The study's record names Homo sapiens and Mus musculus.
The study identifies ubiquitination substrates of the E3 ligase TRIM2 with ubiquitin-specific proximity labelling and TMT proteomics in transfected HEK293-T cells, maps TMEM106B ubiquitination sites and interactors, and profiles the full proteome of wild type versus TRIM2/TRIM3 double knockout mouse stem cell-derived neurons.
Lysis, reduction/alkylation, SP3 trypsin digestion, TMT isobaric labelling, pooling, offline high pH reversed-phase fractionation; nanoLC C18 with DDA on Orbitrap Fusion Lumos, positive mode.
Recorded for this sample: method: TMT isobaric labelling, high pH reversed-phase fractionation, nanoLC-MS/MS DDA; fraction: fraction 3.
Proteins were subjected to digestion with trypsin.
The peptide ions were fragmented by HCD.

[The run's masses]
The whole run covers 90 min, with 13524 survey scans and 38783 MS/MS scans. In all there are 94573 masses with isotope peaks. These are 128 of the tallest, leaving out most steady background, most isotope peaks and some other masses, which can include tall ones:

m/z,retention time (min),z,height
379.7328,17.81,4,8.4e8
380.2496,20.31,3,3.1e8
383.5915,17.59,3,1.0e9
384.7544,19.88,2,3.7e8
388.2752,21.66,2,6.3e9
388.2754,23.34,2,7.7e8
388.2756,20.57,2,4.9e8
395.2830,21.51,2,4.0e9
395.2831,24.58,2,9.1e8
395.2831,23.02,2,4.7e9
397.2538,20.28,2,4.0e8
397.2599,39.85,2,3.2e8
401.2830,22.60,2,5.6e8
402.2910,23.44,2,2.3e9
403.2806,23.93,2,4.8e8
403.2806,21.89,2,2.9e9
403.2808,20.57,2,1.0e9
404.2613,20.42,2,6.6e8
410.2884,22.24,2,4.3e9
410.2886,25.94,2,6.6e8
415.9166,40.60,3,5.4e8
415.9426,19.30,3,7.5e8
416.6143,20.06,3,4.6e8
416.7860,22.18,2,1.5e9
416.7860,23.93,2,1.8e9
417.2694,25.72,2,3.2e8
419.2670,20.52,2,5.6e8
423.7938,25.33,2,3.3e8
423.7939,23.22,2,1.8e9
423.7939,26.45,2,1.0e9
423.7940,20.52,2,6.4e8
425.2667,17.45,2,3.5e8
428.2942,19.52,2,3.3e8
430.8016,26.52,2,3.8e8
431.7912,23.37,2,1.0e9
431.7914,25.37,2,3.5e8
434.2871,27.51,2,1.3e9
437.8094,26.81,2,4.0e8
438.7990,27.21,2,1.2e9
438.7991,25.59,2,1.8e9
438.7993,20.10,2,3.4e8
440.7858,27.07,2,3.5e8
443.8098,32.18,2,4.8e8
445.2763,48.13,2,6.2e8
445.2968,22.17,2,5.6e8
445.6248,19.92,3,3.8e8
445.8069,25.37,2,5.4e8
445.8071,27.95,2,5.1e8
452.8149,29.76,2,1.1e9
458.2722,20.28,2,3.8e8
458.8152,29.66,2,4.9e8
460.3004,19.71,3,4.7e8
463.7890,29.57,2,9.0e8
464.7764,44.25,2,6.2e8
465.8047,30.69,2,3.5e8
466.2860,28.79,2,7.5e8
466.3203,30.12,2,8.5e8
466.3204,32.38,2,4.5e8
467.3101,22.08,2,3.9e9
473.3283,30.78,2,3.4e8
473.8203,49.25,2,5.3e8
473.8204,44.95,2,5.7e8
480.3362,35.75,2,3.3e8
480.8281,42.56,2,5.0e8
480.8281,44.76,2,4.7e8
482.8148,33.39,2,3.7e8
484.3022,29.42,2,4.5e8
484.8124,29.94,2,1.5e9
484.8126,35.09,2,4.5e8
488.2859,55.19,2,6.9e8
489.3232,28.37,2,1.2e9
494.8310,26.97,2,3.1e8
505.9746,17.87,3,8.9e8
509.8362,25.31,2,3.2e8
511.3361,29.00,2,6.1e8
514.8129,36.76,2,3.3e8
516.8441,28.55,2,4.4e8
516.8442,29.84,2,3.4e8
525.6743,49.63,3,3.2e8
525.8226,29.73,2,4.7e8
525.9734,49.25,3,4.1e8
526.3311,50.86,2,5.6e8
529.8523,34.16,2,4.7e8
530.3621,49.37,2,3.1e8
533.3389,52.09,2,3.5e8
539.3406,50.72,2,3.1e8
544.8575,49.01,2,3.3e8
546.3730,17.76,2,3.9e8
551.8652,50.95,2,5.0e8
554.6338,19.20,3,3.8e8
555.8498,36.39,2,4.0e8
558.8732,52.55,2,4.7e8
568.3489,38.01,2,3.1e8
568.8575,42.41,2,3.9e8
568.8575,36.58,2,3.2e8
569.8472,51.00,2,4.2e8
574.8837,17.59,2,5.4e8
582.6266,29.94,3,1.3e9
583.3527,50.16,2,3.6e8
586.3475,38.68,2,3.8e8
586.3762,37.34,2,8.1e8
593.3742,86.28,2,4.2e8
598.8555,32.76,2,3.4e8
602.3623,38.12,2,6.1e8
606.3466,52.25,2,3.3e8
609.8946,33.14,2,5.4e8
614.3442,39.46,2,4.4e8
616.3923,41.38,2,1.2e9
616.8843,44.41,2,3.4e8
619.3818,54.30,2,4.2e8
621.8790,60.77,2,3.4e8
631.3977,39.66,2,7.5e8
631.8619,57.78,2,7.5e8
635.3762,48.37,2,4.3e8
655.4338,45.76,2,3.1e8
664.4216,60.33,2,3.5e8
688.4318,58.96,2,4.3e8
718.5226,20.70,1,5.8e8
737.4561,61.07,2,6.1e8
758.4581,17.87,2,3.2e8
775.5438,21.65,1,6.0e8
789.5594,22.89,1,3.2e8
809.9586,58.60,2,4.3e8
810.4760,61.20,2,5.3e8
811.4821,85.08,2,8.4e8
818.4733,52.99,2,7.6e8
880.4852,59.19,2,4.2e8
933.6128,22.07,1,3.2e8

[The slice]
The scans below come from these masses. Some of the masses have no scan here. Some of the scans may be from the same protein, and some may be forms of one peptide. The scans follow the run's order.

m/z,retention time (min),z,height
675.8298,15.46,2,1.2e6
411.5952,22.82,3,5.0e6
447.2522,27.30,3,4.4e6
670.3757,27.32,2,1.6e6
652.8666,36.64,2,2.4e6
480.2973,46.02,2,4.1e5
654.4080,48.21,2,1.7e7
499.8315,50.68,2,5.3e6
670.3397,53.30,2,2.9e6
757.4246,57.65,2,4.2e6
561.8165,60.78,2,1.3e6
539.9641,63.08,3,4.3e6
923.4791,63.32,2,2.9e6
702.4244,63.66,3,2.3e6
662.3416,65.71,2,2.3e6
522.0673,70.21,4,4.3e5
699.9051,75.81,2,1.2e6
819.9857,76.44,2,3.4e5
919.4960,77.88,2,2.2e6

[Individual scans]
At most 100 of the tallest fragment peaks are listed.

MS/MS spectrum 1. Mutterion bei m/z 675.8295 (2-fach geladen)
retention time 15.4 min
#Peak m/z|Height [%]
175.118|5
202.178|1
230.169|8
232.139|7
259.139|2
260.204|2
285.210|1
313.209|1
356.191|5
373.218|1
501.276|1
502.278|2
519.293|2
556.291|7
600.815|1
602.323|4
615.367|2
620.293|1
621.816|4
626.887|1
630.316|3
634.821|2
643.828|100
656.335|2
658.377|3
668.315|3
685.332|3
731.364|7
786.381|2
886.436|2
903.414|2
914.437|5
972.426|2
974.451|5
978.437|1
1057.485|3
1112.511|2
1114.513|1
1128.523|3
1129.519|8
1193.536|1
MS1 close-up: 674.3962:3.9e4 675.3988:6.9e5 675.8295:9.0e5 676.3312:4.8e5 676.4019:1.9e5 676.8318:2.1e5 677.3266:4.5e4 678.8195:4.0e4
Shortlist:
#1 [TMT6plex]-M[Oxidation]AGDETQPTR (0.99)
From: Splicing regulatory glutamine/lysine-rich protein 1 (Srek1, Q8BZX4)
Assignments:
175.118,y1
373.218,y3
501.276,y4
602.323,y5
731.364,y6
903.414,y8
974.451,y9
620.293,b4
978.437,b7
259.139,y2-NH3
356.191,y3-NH3
556.291,b4-CH4SO
685.332,b5-CH4SO
786.381,b6-CH4SO
914.437,b7-CH4SO
1057.485,b8-H2O
643.828,parent-CH4SO²⁺
230.169,tag ion

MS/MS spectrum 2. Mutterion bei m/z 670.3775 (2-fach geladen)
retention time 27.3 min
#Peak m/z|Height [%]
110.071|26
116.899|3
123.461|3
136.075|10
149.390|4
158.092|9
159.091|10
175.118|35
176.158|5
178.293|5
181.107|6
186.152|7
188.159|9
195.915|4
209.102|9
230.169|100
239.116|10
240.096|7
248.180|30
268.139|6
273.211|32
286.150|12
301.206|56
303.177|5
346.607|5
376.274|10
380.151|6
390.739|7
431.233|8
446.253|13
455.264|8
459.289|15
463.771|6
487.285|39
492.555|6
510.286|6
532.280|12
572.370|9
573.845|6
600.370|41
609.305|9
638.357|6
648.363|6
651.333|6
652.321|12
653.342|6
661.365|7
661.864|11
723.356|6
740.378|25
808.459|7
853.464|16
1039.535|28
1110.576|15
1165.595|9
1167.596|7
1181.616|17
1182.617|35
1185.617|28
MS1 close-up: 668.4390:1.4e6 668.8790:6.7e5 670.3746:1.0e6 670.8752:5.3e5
Shortlist:
#1 [TMT6plex]-AWIAHTQQR (0.99)
From: Reticulocalbin-3 (Rcn3, Q8BH97)
Assignments:
175.118,y1
303.177,y2
431.233,y3
532.280,y4
740.378,y6
853.464,y7
1039.535,y8
301.206,b1
487.285,b2
600.370,b3
808.459,b5
455.264,b6²⁺
158.092,y1-NH3
286.150,y2-NH3
651.333,y5-H2O
652.321,y5-NH3
723.356,y6-NH3
446.253,b6-H2O²⁺
510.286,b7-H2O²⁺
273.211,a1
459.289,a2
572.370,a3
661.365,parent-H2O²⁺
661.864,parent-NH3²⁺
181.107,internal AH-CO
209.102,internal AH
110.071,immonium H
159.091,immonium W
230.169,tag ion

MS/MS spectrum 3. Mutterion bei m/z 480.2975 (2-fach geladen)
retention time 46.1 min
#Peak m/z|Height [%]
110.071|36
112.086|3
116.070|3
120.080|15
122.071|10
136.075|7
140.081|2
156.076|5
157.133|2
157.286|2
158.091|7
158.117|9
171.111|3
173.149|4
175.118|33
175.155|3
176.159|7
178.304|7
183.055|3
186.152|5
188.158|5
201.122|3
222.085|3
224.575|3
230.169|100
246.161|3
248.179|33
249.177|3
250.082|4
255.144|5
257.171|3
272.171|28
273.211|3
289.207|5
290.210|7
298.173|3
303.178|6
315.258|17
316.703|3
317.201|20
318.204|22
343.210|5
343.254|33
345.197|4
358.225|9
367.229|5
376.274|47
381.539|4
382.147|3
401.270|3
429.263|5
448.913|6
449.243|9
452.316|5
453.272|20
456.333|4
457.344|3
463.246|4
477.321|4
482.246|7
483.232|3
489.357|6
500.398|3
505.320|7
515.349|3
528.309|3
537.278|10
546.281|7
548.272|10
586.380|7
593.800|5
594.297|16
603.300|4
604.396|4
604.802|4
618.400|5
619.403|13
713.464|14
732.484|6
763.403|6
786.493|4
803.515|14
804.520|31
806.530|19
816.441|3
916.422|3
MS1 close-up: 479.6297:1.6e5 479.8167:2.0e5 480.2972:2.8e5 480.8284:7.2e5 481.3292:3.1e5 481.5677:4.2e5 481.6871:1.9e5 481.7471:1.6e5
Shortlist: none found

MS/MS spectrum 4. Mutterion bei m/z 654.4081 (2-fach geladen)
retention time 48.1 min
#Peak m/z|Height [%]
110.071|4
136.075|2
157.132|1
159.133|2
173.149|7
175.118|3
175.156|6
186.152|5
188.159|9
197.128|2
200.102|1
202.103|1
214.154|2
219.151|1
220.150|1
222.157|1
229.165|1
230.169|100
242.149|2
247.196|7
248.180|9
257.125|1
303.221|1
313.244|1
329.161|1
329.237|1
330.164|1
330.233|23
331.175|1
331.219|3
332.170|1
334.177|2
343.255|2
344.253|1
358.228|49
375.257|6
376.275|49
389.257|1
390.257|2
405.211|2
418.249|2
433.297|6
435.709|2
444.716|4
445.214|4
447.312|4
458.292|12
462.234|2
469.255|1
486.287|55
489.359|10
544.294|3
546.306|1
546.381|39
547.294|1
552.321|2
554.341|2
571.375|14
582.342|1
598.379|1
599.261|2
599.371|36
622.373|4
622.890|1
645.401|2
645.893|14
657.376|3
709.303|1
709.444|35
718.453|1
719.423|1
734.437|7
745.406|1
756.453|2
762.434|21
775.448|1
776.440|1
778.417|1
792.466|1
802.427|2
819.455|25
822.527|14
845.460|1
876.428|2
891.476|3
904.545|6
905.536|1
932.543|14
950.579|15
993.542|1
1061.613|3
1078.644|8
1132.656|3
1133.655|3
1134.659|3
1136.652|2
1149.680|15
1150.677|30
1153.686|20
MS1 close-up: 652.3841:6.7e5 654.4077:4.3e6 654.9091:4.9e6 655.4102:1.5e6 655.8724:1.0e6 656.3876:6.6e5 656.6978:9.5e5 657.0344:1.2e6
Shortlist:
#1 [TMT6plex]-QQLYGIK[TMT6plex] (0.99)
From: Mitochondrial nicotinamide adenine dinucleotide transporter SLC25A51 (Slc25a51, Q5HZI9) (or a close relative)
Assignments:
376.275,y1
489.359,y2
546.381,y3
709.444,y4
822.527,y5
950.579,y6
358.228,b1
486.287,b2
599.371,b3
762.434,b4
819.455,b5
932.543,b6
469.255,b2-NH3
582.342,b3-NH3
745.406,b4-NH3
802.427,b5-NH3
330.233,a1
458.292,a2
571.375,a3
734.437,a4
904.545,a6
645.401,parent-H2O²⁺
645.893,parent-NH3²⁺
214.154,internal QL-CO
242.149,internal QL
334.177,internal LYG
405.211,internal QLY
462.234,internal QLYG
136.075,immonium Y
230.169,tag ion

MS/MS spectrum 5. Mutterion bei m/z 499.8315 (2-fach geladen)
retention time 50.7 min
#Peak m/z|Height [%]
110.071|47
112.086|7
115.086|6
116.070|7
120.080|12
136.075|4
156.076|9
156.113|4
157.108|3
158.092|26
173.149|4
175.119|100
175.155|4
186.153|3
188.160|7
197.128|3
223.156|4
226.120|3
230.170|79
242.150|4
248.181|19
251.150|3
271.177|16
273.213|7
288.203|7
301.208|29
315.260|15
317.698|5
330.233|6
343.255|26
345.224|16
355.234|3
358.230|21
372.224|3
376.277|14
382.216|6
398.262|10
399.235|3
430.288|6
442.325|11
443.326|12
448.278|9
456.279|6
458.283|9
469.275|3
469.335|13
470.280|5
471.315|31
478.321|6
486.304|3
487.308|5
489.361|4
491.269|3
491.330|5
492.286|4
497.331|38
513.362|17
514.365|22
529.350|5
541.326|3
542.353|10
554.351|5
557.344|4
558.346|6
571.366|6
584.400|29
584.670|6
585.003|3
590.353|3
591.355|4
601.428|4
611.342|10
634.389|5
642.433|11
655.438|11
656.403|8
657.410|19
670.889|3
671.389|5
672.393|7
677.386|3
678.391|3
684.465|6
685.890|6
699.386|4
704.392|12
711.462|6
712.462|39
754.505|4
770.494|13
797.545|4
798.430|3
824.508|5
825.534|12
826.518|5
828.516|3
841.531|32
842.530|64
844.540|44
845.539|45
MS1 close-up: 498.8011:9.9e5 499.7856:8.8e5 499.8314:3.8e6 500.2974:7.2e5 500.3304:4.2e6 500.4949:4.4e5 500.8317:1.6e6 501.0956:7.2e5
Shortlist:
#1 [TMT6plex]-LVAPTLR (0.85)
#2 other (0.15)
From: Platelet-derived growth factor receptor alpha (Pdgfra, P26618)
Assignments:
175.119,y1
288.203,y2
486.304,y4
557.344,y5
656.403,y6
343.255,b1
442.325,b2
513.362,b3
711.462,b5
157.108,y1-H2O
158.092,y1-NH3
271.177,y2-NH3
372.224,y3-NH3
469.275,y4-NH3
315.260,a1
112.086,immonium R-NH3
230.170,tag ion

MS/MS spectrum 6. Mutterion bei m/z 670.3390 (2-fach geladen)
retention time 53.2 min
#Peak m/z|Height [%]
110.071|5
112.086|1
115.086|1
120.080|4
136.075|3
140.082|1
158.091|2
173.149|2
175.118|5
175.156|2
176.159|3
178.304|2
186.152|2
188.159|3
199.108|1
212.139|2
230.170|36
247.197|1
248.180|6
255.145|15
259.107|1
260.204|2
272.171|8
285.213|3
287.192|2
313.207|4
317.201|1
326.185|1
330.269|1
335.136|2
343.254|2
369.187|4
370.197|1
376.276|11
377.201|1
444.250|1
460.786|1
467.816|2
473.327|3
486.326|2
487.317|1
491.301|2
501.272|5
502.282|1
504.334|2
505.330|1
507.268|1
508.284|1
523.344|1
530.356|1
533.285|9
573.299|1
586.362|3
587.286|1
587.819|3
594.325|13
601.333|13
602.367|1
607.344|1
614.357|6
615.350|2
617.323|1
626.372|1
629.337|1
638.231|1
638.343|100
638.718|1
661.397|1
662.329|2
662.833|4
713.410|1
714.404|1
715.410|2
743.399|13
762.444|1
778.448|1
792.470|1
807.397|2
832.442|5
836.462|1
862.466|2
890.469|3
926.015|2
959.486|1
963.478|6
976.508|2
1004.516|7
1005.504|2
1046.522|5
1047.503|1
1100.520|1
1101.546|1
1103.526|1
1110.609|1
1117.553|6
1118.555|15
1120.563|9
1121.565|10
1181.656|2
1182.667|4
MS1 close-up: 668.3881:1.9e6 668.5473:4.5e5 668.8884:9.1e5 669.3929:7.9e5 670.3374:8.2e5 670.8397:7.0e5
Shortlist:
#1 [TMT6plex]-M[Oxidation]MGIEFNPR (0.75)
#2 other (0.25)
From: 7-dehydrocholesterol reductase (Dhcr7, O88455), if the peptide is right
Assignments:
175.118,y1
272.171,y2
533.285,y4
662.329,y5
832.442,y7
963.478,y8
377.201,b1
807.397,b5
158.091,y1-NH3
255.145,y2-NH3
369.187,y3-NH3
444.250,b2-CH4SO
501.272,b3-CH4SO
614.357,b4-CH4SO
743.399,b5-CH4SO
890.469,b6-CH4SO
1004.516,b7-CH4SO
638.343,parent-CH4SO²⁺
112.086,immonium R-NH3
120.080,immonium F
230.170,tag ion

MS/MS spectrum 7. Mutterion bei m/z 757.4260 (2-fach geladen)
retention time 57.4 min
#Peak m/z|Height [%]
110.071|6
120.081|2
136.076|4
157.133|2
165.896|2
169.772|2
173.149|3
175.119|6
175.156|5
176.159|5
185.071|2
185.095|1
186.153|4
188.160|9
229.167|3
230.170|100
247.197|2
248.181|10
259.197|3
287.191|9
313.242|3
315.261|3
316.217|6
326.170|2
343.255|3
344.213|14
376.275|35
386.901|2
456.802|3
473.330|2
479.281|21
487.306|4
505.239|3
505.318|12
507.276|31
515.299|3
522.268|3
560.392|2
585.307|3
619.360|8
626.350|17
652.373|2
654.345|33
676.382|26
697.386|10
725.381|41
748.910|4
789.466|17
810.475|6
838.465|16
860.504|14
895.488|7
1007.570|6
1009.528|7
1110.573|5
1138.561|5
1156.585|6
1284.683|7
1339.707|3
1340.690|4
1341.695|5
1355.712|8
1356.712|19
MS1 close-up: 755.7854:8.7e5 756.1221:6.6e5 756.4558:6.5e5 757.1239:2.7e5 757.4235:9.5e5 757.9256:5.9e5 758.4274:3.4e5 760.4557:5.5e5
Shortlist:
#1 [TMT6plex]-GGYFALGNEK[TMT6plex] (0.99)
From: U3 small nucleolar RNA-associated protein 18 homolog (Utp18, Q5SSI6)
Assignments:
376.275,y1
505.318,y2
619.360,y3
676.382,y4
789.466,y5
860.504,y6
1007.570,y7
287.191,b1
344.213,b2
507.276,b3
654.345,b4
725.381,b5
838.465,b6
895.488,b7
1009.528,b8
487.306,y2-H2O
259.197,a1
316.217,a2
479.281,a3
626.350,a4
697.386,a5
810.475,a6
748.910,parent-NH3²⁺
120.081,immonium F
136.076,immonium Y
230.170,tag ion

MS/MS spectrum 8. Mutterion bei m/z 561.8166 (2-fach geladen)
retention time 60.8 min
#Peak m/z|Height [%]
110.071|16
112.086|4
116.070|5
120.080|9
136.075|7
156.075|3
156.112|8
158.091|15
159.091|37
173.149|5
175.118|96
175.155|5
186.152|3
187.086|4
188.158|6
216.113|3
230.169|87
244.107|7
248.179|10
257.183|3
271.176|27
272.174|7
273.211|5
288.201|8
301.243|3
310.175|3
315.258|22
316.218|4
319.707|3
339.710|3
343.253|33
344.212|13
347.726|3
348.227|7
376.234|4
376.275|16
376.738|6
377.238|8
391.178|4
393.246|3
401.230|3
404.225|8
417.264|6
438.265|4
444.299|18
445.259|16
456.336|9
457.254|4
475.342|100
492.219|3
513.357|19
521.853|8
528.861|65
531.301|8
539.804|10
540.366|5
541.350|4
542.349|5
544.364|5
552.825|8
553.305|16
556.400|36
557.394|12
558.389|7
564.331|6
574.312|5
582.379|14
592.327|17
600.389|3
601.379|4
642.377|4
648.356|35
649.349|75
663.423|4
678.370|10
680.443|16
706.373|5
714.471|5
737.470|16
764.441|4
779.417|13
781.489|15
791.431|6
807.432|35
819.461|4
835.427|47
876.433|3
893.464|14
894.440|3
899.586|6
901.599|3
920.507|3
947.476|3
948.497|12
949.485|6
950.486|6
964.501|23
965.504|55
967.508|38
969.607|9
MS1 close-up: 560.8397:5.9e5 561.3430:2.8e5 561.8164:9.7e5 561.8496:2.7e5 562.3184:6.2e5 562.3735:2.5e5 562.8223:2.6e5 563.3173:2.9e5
Shortlist:
#1 [TMT6plex]-NTFGWIR (0.99)
From: Proton-coupled zinc antiporter SLC30A1 (Slc30a1, Q60738)
Assignments:
175.118,y1
288.201,y2
531.301,y4
678.370,y5
779.417,y6
344.212,b1
445.259,b2
592.327,b3
649.349,b4
835.427,b5
158.091,y1-NH3
271.176,y2-NH3
457.254,y3-NH3
574.312,b3-H2O
316.218,a1
417.264,a2
564.331,a3
807.432,a5
553.305,parent-NH3²⁺
391.178,internal FGW
492.219,internal TFGW
112.086,immonium R-NH3
120.080,immonium F
159.091,immonium W
230.169,tag ion

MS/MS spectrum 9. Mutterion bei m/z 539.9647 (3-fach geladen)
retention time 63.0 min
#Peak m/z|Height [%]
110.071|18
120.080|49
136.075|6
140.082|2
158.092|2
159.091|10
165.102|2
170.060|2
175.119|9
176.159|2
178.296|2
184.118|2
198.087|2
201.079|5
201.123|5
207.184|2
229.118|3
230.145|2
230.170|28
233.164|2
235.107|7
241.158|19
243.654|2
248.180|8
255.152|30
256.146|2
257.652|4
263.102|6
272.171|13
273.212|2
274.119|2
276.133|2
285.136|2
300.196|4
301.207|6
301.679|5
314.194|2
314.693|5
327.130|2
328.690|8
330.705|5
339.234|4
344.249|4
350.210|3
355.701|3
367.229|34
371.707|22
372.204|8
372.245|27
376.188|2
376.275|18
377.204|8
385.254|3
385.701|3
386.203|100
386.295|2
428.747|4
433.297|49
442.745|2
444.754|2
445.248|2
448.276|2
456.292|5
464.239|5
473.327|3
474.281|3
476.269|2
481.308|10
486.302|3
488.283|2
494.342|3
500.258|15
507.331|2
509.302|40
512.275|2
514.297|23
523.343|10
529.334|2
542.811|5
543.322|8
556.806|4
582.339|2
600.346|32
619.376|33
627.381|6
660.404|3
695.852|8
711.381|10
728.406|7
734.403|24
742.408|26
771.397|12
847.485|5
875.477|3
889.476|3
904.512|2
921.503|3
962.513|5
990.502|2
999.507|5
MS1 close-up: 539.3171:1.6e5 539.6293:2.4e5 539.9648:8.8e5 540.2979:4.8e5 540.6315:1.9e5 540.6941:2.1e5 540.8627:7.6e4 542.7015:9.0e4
Shortlist:
#1 [TMT6plex]-AAHFDIDWGK[TMT6plex] (0.99)
From: Chromodomain-helicase-DNA-binding protein 1 (Chd1, P40201)
Assignments:
376.275,y1
433.297,y2
619.376,y3
734.403,y4
847.485,y5
962.513,y6
301.207,b1
372.245,b2
509.302,b3
255.152,b3²⁺
328.690,b4²⁺
771.397,b5
386.203,b5²⁺
442.745,b6²⁺
999.507,b7
500.258,b7²⁺
301.679,y3-NH3²⁺
273.212,a1
344.249,a2
481.308,a3
201.123,internal DI-CO
229.118,internal DI
235.107,internal FD-CO
263.102,internal FD
285.136,internal HF
376.188,internal FDI
110.071,immonium H
120.080,immonium F
159.091,immonium W
230.170,tag ion
Likely co-fragmented peptide: [TMT6plex]-HFLDFQGSAIPR [z=3] - y1 175.119, y2 272.171, y3 385.254, y4 456.292, b2 514.297, y5 543.322, y6 600.346, b3 627.381, y7 728.406, b4 742.408, y8 875.477, b5 889.476, y9 990.502

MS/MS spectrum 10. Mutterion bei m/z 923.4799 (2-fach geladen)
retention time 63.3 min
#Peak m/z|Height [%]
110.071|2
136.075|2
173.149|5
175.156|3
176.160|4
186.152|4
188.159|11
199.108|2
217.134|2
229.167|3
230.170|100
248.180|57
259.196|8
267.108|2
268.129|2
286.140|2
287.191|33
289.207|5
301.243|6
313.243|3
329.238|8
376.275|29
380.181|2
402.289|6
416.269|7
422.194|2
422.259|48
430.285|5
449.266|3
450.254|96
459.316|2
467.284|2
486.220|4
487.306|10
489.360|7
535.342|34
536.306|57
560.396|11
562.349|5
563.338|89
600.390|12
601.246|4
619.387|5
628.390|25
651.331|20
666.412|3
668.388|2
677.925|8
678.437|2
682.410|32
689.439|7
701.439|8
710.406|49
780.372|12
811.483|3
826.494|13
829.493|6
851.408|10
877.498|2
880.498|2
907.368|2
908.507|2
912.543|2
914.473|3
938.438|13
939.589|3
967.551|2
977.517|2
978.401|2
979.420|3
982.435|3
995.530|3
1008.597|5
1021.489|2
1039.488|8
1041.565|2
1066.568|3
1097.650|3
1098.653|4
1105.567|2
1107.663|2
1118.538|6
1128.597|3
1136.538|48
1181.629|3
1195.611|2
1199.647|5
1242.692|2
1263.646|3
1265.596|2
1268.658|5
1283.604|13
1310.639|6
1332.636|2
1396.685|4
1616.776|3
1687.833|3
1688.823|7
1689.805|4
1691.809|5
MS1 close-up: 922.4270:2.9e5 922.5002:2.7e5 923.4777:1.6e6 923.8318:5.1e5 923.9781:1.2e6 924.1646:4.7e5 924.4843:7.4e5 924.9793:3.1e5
Shortlist:
#1 [TMT6plex]-GYLFPTSAEDC[Carbamidomethyl]K[TMT6plex] (0.99)
From: 7-dehydrocholesterol reductase (Dhcr7, O88455)
Assignments:
376.275,y1
536.306,y2
651.331,y3
780.372,y4
851.408,y5
938.438,y6
1039.488,y7
1136.538,y8
1283.604,y9
1396.685,y10
287.191,b1
450.254,b2
563.338,b3
710.406,b4
908.507,b6
995.530,b7
1066.568,b8
1195.611,b9
1310.639,b10
1021.489,y7-H2O
1118.538,y8-H2O
1265.596,y9-H2O
977.517,b7-H2O
259.196,a1
422.259,a2
535.342,a3
682.410,a4
914.473,parent-H2O²⁺
199.108,internal PT
268.129,internal PTS-H2O
286.140,internal PTS
486.220,internal PTSAE
601.246,internal PTSAED
136.075,immonium Y
230.170,tag ion

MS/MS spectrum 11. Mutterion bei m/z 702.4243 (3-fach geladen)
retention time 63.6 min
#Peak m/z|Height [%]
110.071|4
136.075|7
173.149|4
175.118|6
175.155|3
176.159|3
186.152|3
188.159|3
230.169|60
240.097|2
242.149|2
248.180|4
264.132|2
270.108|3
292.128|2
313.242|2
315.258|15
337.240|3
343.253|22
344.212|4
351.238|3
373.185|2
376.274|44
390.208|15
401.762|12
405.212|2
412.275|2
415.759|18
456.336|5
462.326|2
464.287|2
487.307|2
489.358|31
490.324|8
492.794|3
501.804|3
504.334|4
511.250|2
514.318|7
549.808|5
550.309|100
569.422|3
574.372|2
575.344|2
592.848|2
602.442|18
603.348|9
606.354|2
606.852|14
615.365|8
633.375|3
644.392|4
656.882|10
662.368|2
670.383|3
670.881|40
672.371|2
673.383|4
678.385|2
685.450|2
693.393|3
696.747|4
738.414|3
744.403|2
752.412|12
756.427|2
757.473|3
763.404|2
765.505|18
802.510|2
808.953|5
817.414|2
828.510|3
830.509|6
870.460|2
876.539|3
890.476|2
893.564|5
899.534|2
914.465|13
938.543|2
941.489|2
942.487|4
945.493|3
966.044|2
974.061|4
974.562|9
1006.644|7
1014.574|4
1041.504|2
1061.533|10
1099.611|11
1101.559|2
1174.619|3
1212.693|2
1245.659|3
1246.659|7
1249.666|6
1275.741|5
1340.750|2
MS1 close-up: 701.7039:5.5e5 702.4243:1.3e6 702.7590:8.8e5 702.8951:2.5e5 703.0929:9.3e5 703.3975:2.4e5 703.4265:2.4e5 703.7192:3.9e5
Shortlist:
#1 [TMT6plex]-NK[TMT6plex]EPGDIQYLIK[TMT6plex] (0.99)
From: Chromodomain-helicase-DNA-binding protein 1 (Chd1, P40201)
Assignments:
376.274,y1
489.358,y2
602.442,y3
765.505,y4
893.564,y5
1006.644,y6
1275.741,y9
344.212,b1
351.238,b2²⁺
830.509,b3
415.759,b3²⁺
464.287,b4²⁺
492.794,b5²⁺
1099.611,b6
550.309,b6²⁺
1212.693,b7
606.852,b7²⁺
1340.750,b8
670.881,b8²⁺
752.412,b9²⁺
808.953,b10²⁺
876.539,y5-NH3
662.368,b8-NH3²⁺
802.510,a3
696.747,parent-NH3³⁺
242.149,internal IQ
264.132,internal QY-CO
270.108,internal PGD
292.128,internal QY
405.212,internal IQY
487.307,internal K[TMT6plex]E
511.250,internal PGDIQ
136.075,immonium Y
230.169,tag ion

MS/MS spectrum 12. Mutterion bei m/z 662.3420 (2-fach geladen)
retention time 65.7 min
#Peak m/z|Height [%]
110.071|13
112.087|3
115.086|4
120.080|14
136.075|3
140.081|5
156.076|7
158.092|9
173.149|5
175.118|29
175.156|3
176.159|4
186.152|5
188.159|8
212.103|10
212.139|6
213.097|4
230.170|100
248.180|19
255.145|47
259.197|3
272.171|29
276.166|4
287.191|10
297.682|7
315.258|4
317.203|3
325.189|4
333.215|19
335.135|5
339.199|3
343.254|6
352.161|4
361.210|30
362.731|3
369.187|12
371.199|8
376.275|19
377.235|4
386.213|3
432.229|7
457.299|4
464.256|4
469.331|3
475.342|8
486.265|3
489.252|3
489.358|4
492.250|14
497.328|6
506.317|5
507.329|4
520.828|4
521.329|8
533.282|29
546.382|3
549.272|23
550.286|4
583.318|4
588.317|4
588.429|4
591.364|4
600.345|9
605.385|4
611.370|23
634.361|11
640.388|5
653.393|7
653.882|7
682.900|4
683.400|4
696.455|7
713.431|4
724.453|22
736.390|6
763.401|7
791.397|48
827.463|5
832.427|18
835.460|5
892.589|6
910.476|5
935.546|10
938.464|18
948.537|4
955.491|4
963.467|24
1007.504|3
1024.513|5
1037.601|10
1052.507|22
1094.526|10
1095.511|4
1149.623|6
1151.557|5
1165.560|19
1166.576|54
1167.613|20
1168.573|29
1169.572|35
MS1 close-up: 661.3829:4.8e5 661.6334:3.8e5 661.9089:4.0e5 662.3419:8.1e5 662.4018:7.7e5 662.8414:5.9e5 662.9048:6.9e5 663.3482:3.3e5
Shortlist:
#1 [TMT6plex]-MMGIEFNPR (0.99)
From: 7-dehydrocholesterol reductase (Dhcr7, O88455)
Assignments:
175.118,y1
272.171,y2
386.213,y3
533.282,y4
832.427,y7
963.467,y8
361.210,b1
492.250,b2
549.272,b3
791.397,b5
938.464,b6
1052.507,b7
158.092,y1-NH3
255.145,y2-NH3
369.187,y3-NH3
333.215,a1
464.256,a2
763.401,a5
910.476,a6
1024.513,a7
112.087,immonium R-NH3
120.080,immonium F
230.170,tag ion

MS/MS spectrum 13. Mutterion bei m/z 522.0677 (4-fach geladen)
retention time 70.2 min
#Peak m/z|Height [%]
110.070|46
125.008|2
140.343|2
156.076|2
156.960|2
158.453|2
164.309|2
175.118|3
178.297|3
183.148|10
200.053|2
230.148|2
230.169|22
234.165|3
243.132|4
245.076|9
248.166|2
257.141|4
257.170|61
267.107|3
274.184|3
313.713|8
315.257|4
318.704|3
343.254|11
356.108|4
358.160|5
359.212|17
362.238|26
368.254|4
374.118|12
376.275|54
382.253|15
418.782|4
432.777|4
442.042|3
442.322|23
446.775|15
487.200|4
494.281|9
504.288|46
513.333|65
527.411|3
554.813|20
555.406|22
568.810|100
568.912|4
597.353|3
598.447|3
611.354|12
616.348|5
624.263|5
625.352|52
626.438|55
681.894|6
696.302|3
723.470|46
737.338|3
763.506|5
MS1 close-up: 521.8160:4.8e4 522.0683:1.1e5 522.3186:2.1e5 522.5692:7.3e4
Shortlist:
#1 [TMT6plex]-LVIAHEDELIPLHK[TMT6plex] (0.99)
From: Chromodomain-helicase-DNA-binding protein 1 (Chd1, P40201)
Assignments:
376.275,y1
513.333,y2
257.170,y2²⁺
313.713,y3²⁺
723.470,y4
362.238,y4²⁺
418.782,y5²⁺
597.353,y8²⁺
343.254,b1
442.322,b2
555.406,b3
626.438,b4
763.506,b5
382.253,b5²⁺
446.775,b6²⁺
504.288,b7²⁺
568.810,b8²⁺
625.352,b9²⁺
681.894,b10²⁺
616.348,b9-H2O²⁺
315.257,a1
527.411,a3
598.447,a4
243.132,internal EL
245.076,internal ED
267.107,internal HE
356.108,internal EDE-H2O
358.160,internal DEL
374.118,internal EDE
487.200,internal EDEL
110.070,immonium H
230.169,tag ion

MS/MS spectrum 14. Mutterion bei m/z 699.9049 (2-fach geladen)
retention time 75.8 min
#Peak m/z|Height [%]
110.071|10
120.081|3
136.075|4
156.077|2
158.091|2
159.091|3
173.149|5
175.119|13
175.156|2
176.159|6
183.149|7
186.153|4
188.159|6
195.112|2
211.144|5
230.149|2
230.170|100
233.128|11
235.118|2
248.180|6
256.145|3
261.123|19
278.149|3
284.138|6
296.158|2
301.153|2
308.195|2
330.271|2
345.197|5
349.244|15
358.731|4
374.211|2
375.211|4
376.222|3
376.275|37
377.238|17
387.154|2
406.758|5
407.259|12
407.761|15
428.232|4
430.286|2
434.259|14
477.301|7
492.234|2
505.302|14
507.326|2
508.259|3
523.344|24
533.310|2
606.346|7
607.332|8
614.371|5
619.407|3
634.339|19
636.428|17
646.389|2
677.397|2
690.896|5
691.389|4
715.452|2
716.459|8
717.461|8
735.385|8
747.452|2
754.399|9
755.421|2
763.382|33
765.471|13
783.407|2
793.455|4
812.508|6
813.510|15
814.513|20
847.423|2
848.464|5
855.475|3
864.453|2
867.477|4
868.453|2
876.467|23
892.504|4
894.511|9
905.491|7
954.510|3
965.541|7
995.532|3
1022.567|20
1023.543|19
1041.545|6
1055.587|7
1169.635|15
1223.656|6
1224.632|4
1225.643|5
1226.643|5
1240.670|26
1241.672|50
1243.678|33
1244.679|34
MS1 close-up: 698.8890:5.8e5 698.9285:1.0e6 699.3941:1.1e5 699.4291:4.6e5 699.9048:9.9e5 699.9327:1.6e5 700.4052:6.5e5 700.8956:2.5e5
Shortlist:
#1 [TMT6plex]-FGAEELFK[TMT6plex] (0.99)
From: Chromodomain-helicase-DNA-binding protein 1 (Chd1, P40201)
Assignments:
376.275,y1
523.344,y2
636.428,y3
765.471,y4
894.511,y5
965.541,y6
1022.567,y7
377.238,b1
434.259,b2
505.302,b3
634.339,b4
763.382,b5
876.467,b6
1023.543,b7
619.407,y3-NH3
747.452,y4-H2O
349.244,a1
477.301,a3
606.346,a4
735.385,a5
690.896,parent-H2O²⁺
691.389,parent-NH3²⁺
387.154,internal GAEE
120.081,immonium F
230.170,tag ion

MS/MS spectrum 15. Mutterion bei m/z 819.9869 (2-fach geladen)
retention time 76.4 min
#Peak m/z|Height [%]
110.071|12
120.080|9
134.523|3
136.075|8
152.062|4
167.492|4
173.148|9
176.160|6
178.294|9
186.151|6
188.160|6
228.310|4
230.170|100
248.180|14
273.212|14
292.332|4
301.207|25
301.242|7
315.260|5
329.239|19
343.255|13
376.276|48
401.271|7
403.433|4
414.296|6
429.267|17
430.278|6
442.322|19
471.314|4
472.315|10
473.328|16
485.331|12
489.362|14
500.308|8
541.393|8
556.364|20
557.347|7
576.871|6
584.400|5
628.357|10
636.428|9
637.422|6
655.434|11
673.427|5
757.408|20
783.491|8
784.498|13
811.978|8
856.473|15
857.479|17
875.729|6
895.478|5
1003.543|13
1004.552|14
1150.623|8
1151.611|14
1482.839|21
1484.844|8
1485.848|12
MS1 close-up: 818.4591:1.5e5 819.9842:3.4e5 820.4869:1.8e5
Shortlist:
#1 [TMT6plex]-AQAQEVFFLK[TMT6plex] (0.99)
From: Programmed cell death 6-interacting protein (Pdcd6ip, Q9WU78)
Assignments:
376.276,y1
489.362,y2
636.428,y3
783.491,y4
301.207,b1
429.267,b2
500.308,b3
628.357,b4
757.408,b5
856.473,b6
1003.543,b7
1150.623,b8
273.212,a1
401.271,a2
472.315,a3
120.080,immonium F
230.170,tag ion
857.479,b6 13C
1004.552,b7 13C

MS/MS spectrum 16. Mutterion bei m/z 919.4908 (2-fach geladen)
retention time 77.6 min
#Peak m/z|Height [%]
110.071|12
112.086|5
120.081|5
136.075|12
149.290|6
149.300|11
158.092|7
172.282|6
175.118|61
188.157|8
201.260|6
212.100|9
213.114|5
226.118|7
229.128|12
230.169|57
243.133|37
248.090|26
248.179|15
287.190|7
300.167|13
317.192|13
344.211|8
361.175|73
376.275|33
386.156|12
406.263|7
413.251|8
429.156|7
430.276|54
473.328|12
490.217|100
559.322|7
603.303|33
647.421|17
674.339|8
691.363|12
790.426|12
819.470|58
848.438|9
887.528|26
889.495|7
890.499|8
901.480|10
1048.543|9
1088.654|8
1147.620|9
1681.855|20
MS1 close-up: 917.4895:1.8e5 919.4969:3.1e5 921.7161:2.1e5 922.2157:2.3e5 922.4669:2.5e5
Shortlist: no reliable match

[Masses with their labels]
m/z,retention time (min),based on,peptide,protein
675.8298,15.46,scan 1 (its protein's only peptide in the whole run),[TMT6plex]-M[Oxidation]AGDETQPTR,Srek1 (rests on one peptide)
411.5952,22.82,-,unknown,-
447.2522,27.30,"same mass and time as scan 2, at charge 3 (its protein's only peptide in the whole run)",[TMT6plex]-AWIAHTQQR,Rcn3 (rests on one peptide)
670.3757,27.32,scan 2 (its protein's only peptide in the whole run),[TMT6plex]-AWIAHTQQR,Rcn3 (rests on one peptide)
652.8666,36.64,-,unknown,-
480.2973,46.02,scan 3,unknown,-
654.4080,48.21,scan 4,[TMT6plex]-QQLYGIK[TMT6plex],Slc25a51 (or a close relative)
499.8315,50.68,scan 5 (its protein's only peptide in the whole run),[TMT6plex]-LVAPTLR,Pdgfra (rests on one peptide)
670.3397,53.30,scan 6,[TMT6plex]-M[Oxidation]MGIEFNPR (uncertain),"Dhcr7, if the peptide is right"
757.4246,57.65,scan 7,[TMT6plex]-GGYFALGNEK[TMT6plex],Utp18
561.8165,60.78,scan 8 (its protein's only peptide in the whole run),[TMT6plex]-NTFGWIR,Slc30a1 (rests on one peptide)
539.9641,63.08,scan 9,[TMT6plex]-AAHFDIDWGK[TMT6plex],Chd1
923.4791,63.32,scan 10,[TMT6plex]-GYLFPTSAEDC[Carbamidomethyl]K[TMT6plex],Dhcr7
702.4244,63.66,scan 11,[TMT6plex]-NK[TMT6plex]EPGDIQYLIK[TMT6plex],Chd1
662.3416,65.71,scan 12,[TMT6plex]-MMGIEFNPR,Dhcr7
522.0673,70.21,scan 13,[TMT6plex]-LVIAHEDELIPLHK[TMT6plex],Chd1
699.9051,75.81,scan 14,[TMT6plex]-FGAEELFK[TMT6plex],Chd1
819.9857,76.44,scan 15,[TMT6plex]-AQAQEVFFLK[TMT6plex],Pdcd6ip
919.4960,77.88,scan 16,unknown,-

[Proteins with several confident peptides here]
- Scans 9, 11, 13 and 14: 4 peptides of Chromodomain-helicase-DNA-binding protein 1 (Chd1, P40201). These scans cover residues 308-319, 969-976, 1211-1224 and 1244-1253 of its 1711 residues.
- Scans 10 and 12: 2 peptides of 7-dehydrocholesterol reductase (Dhcr7, O88455). These scans cover residues 195-206 and 216-224 of its 471 residues. Scan 6 may belong here too.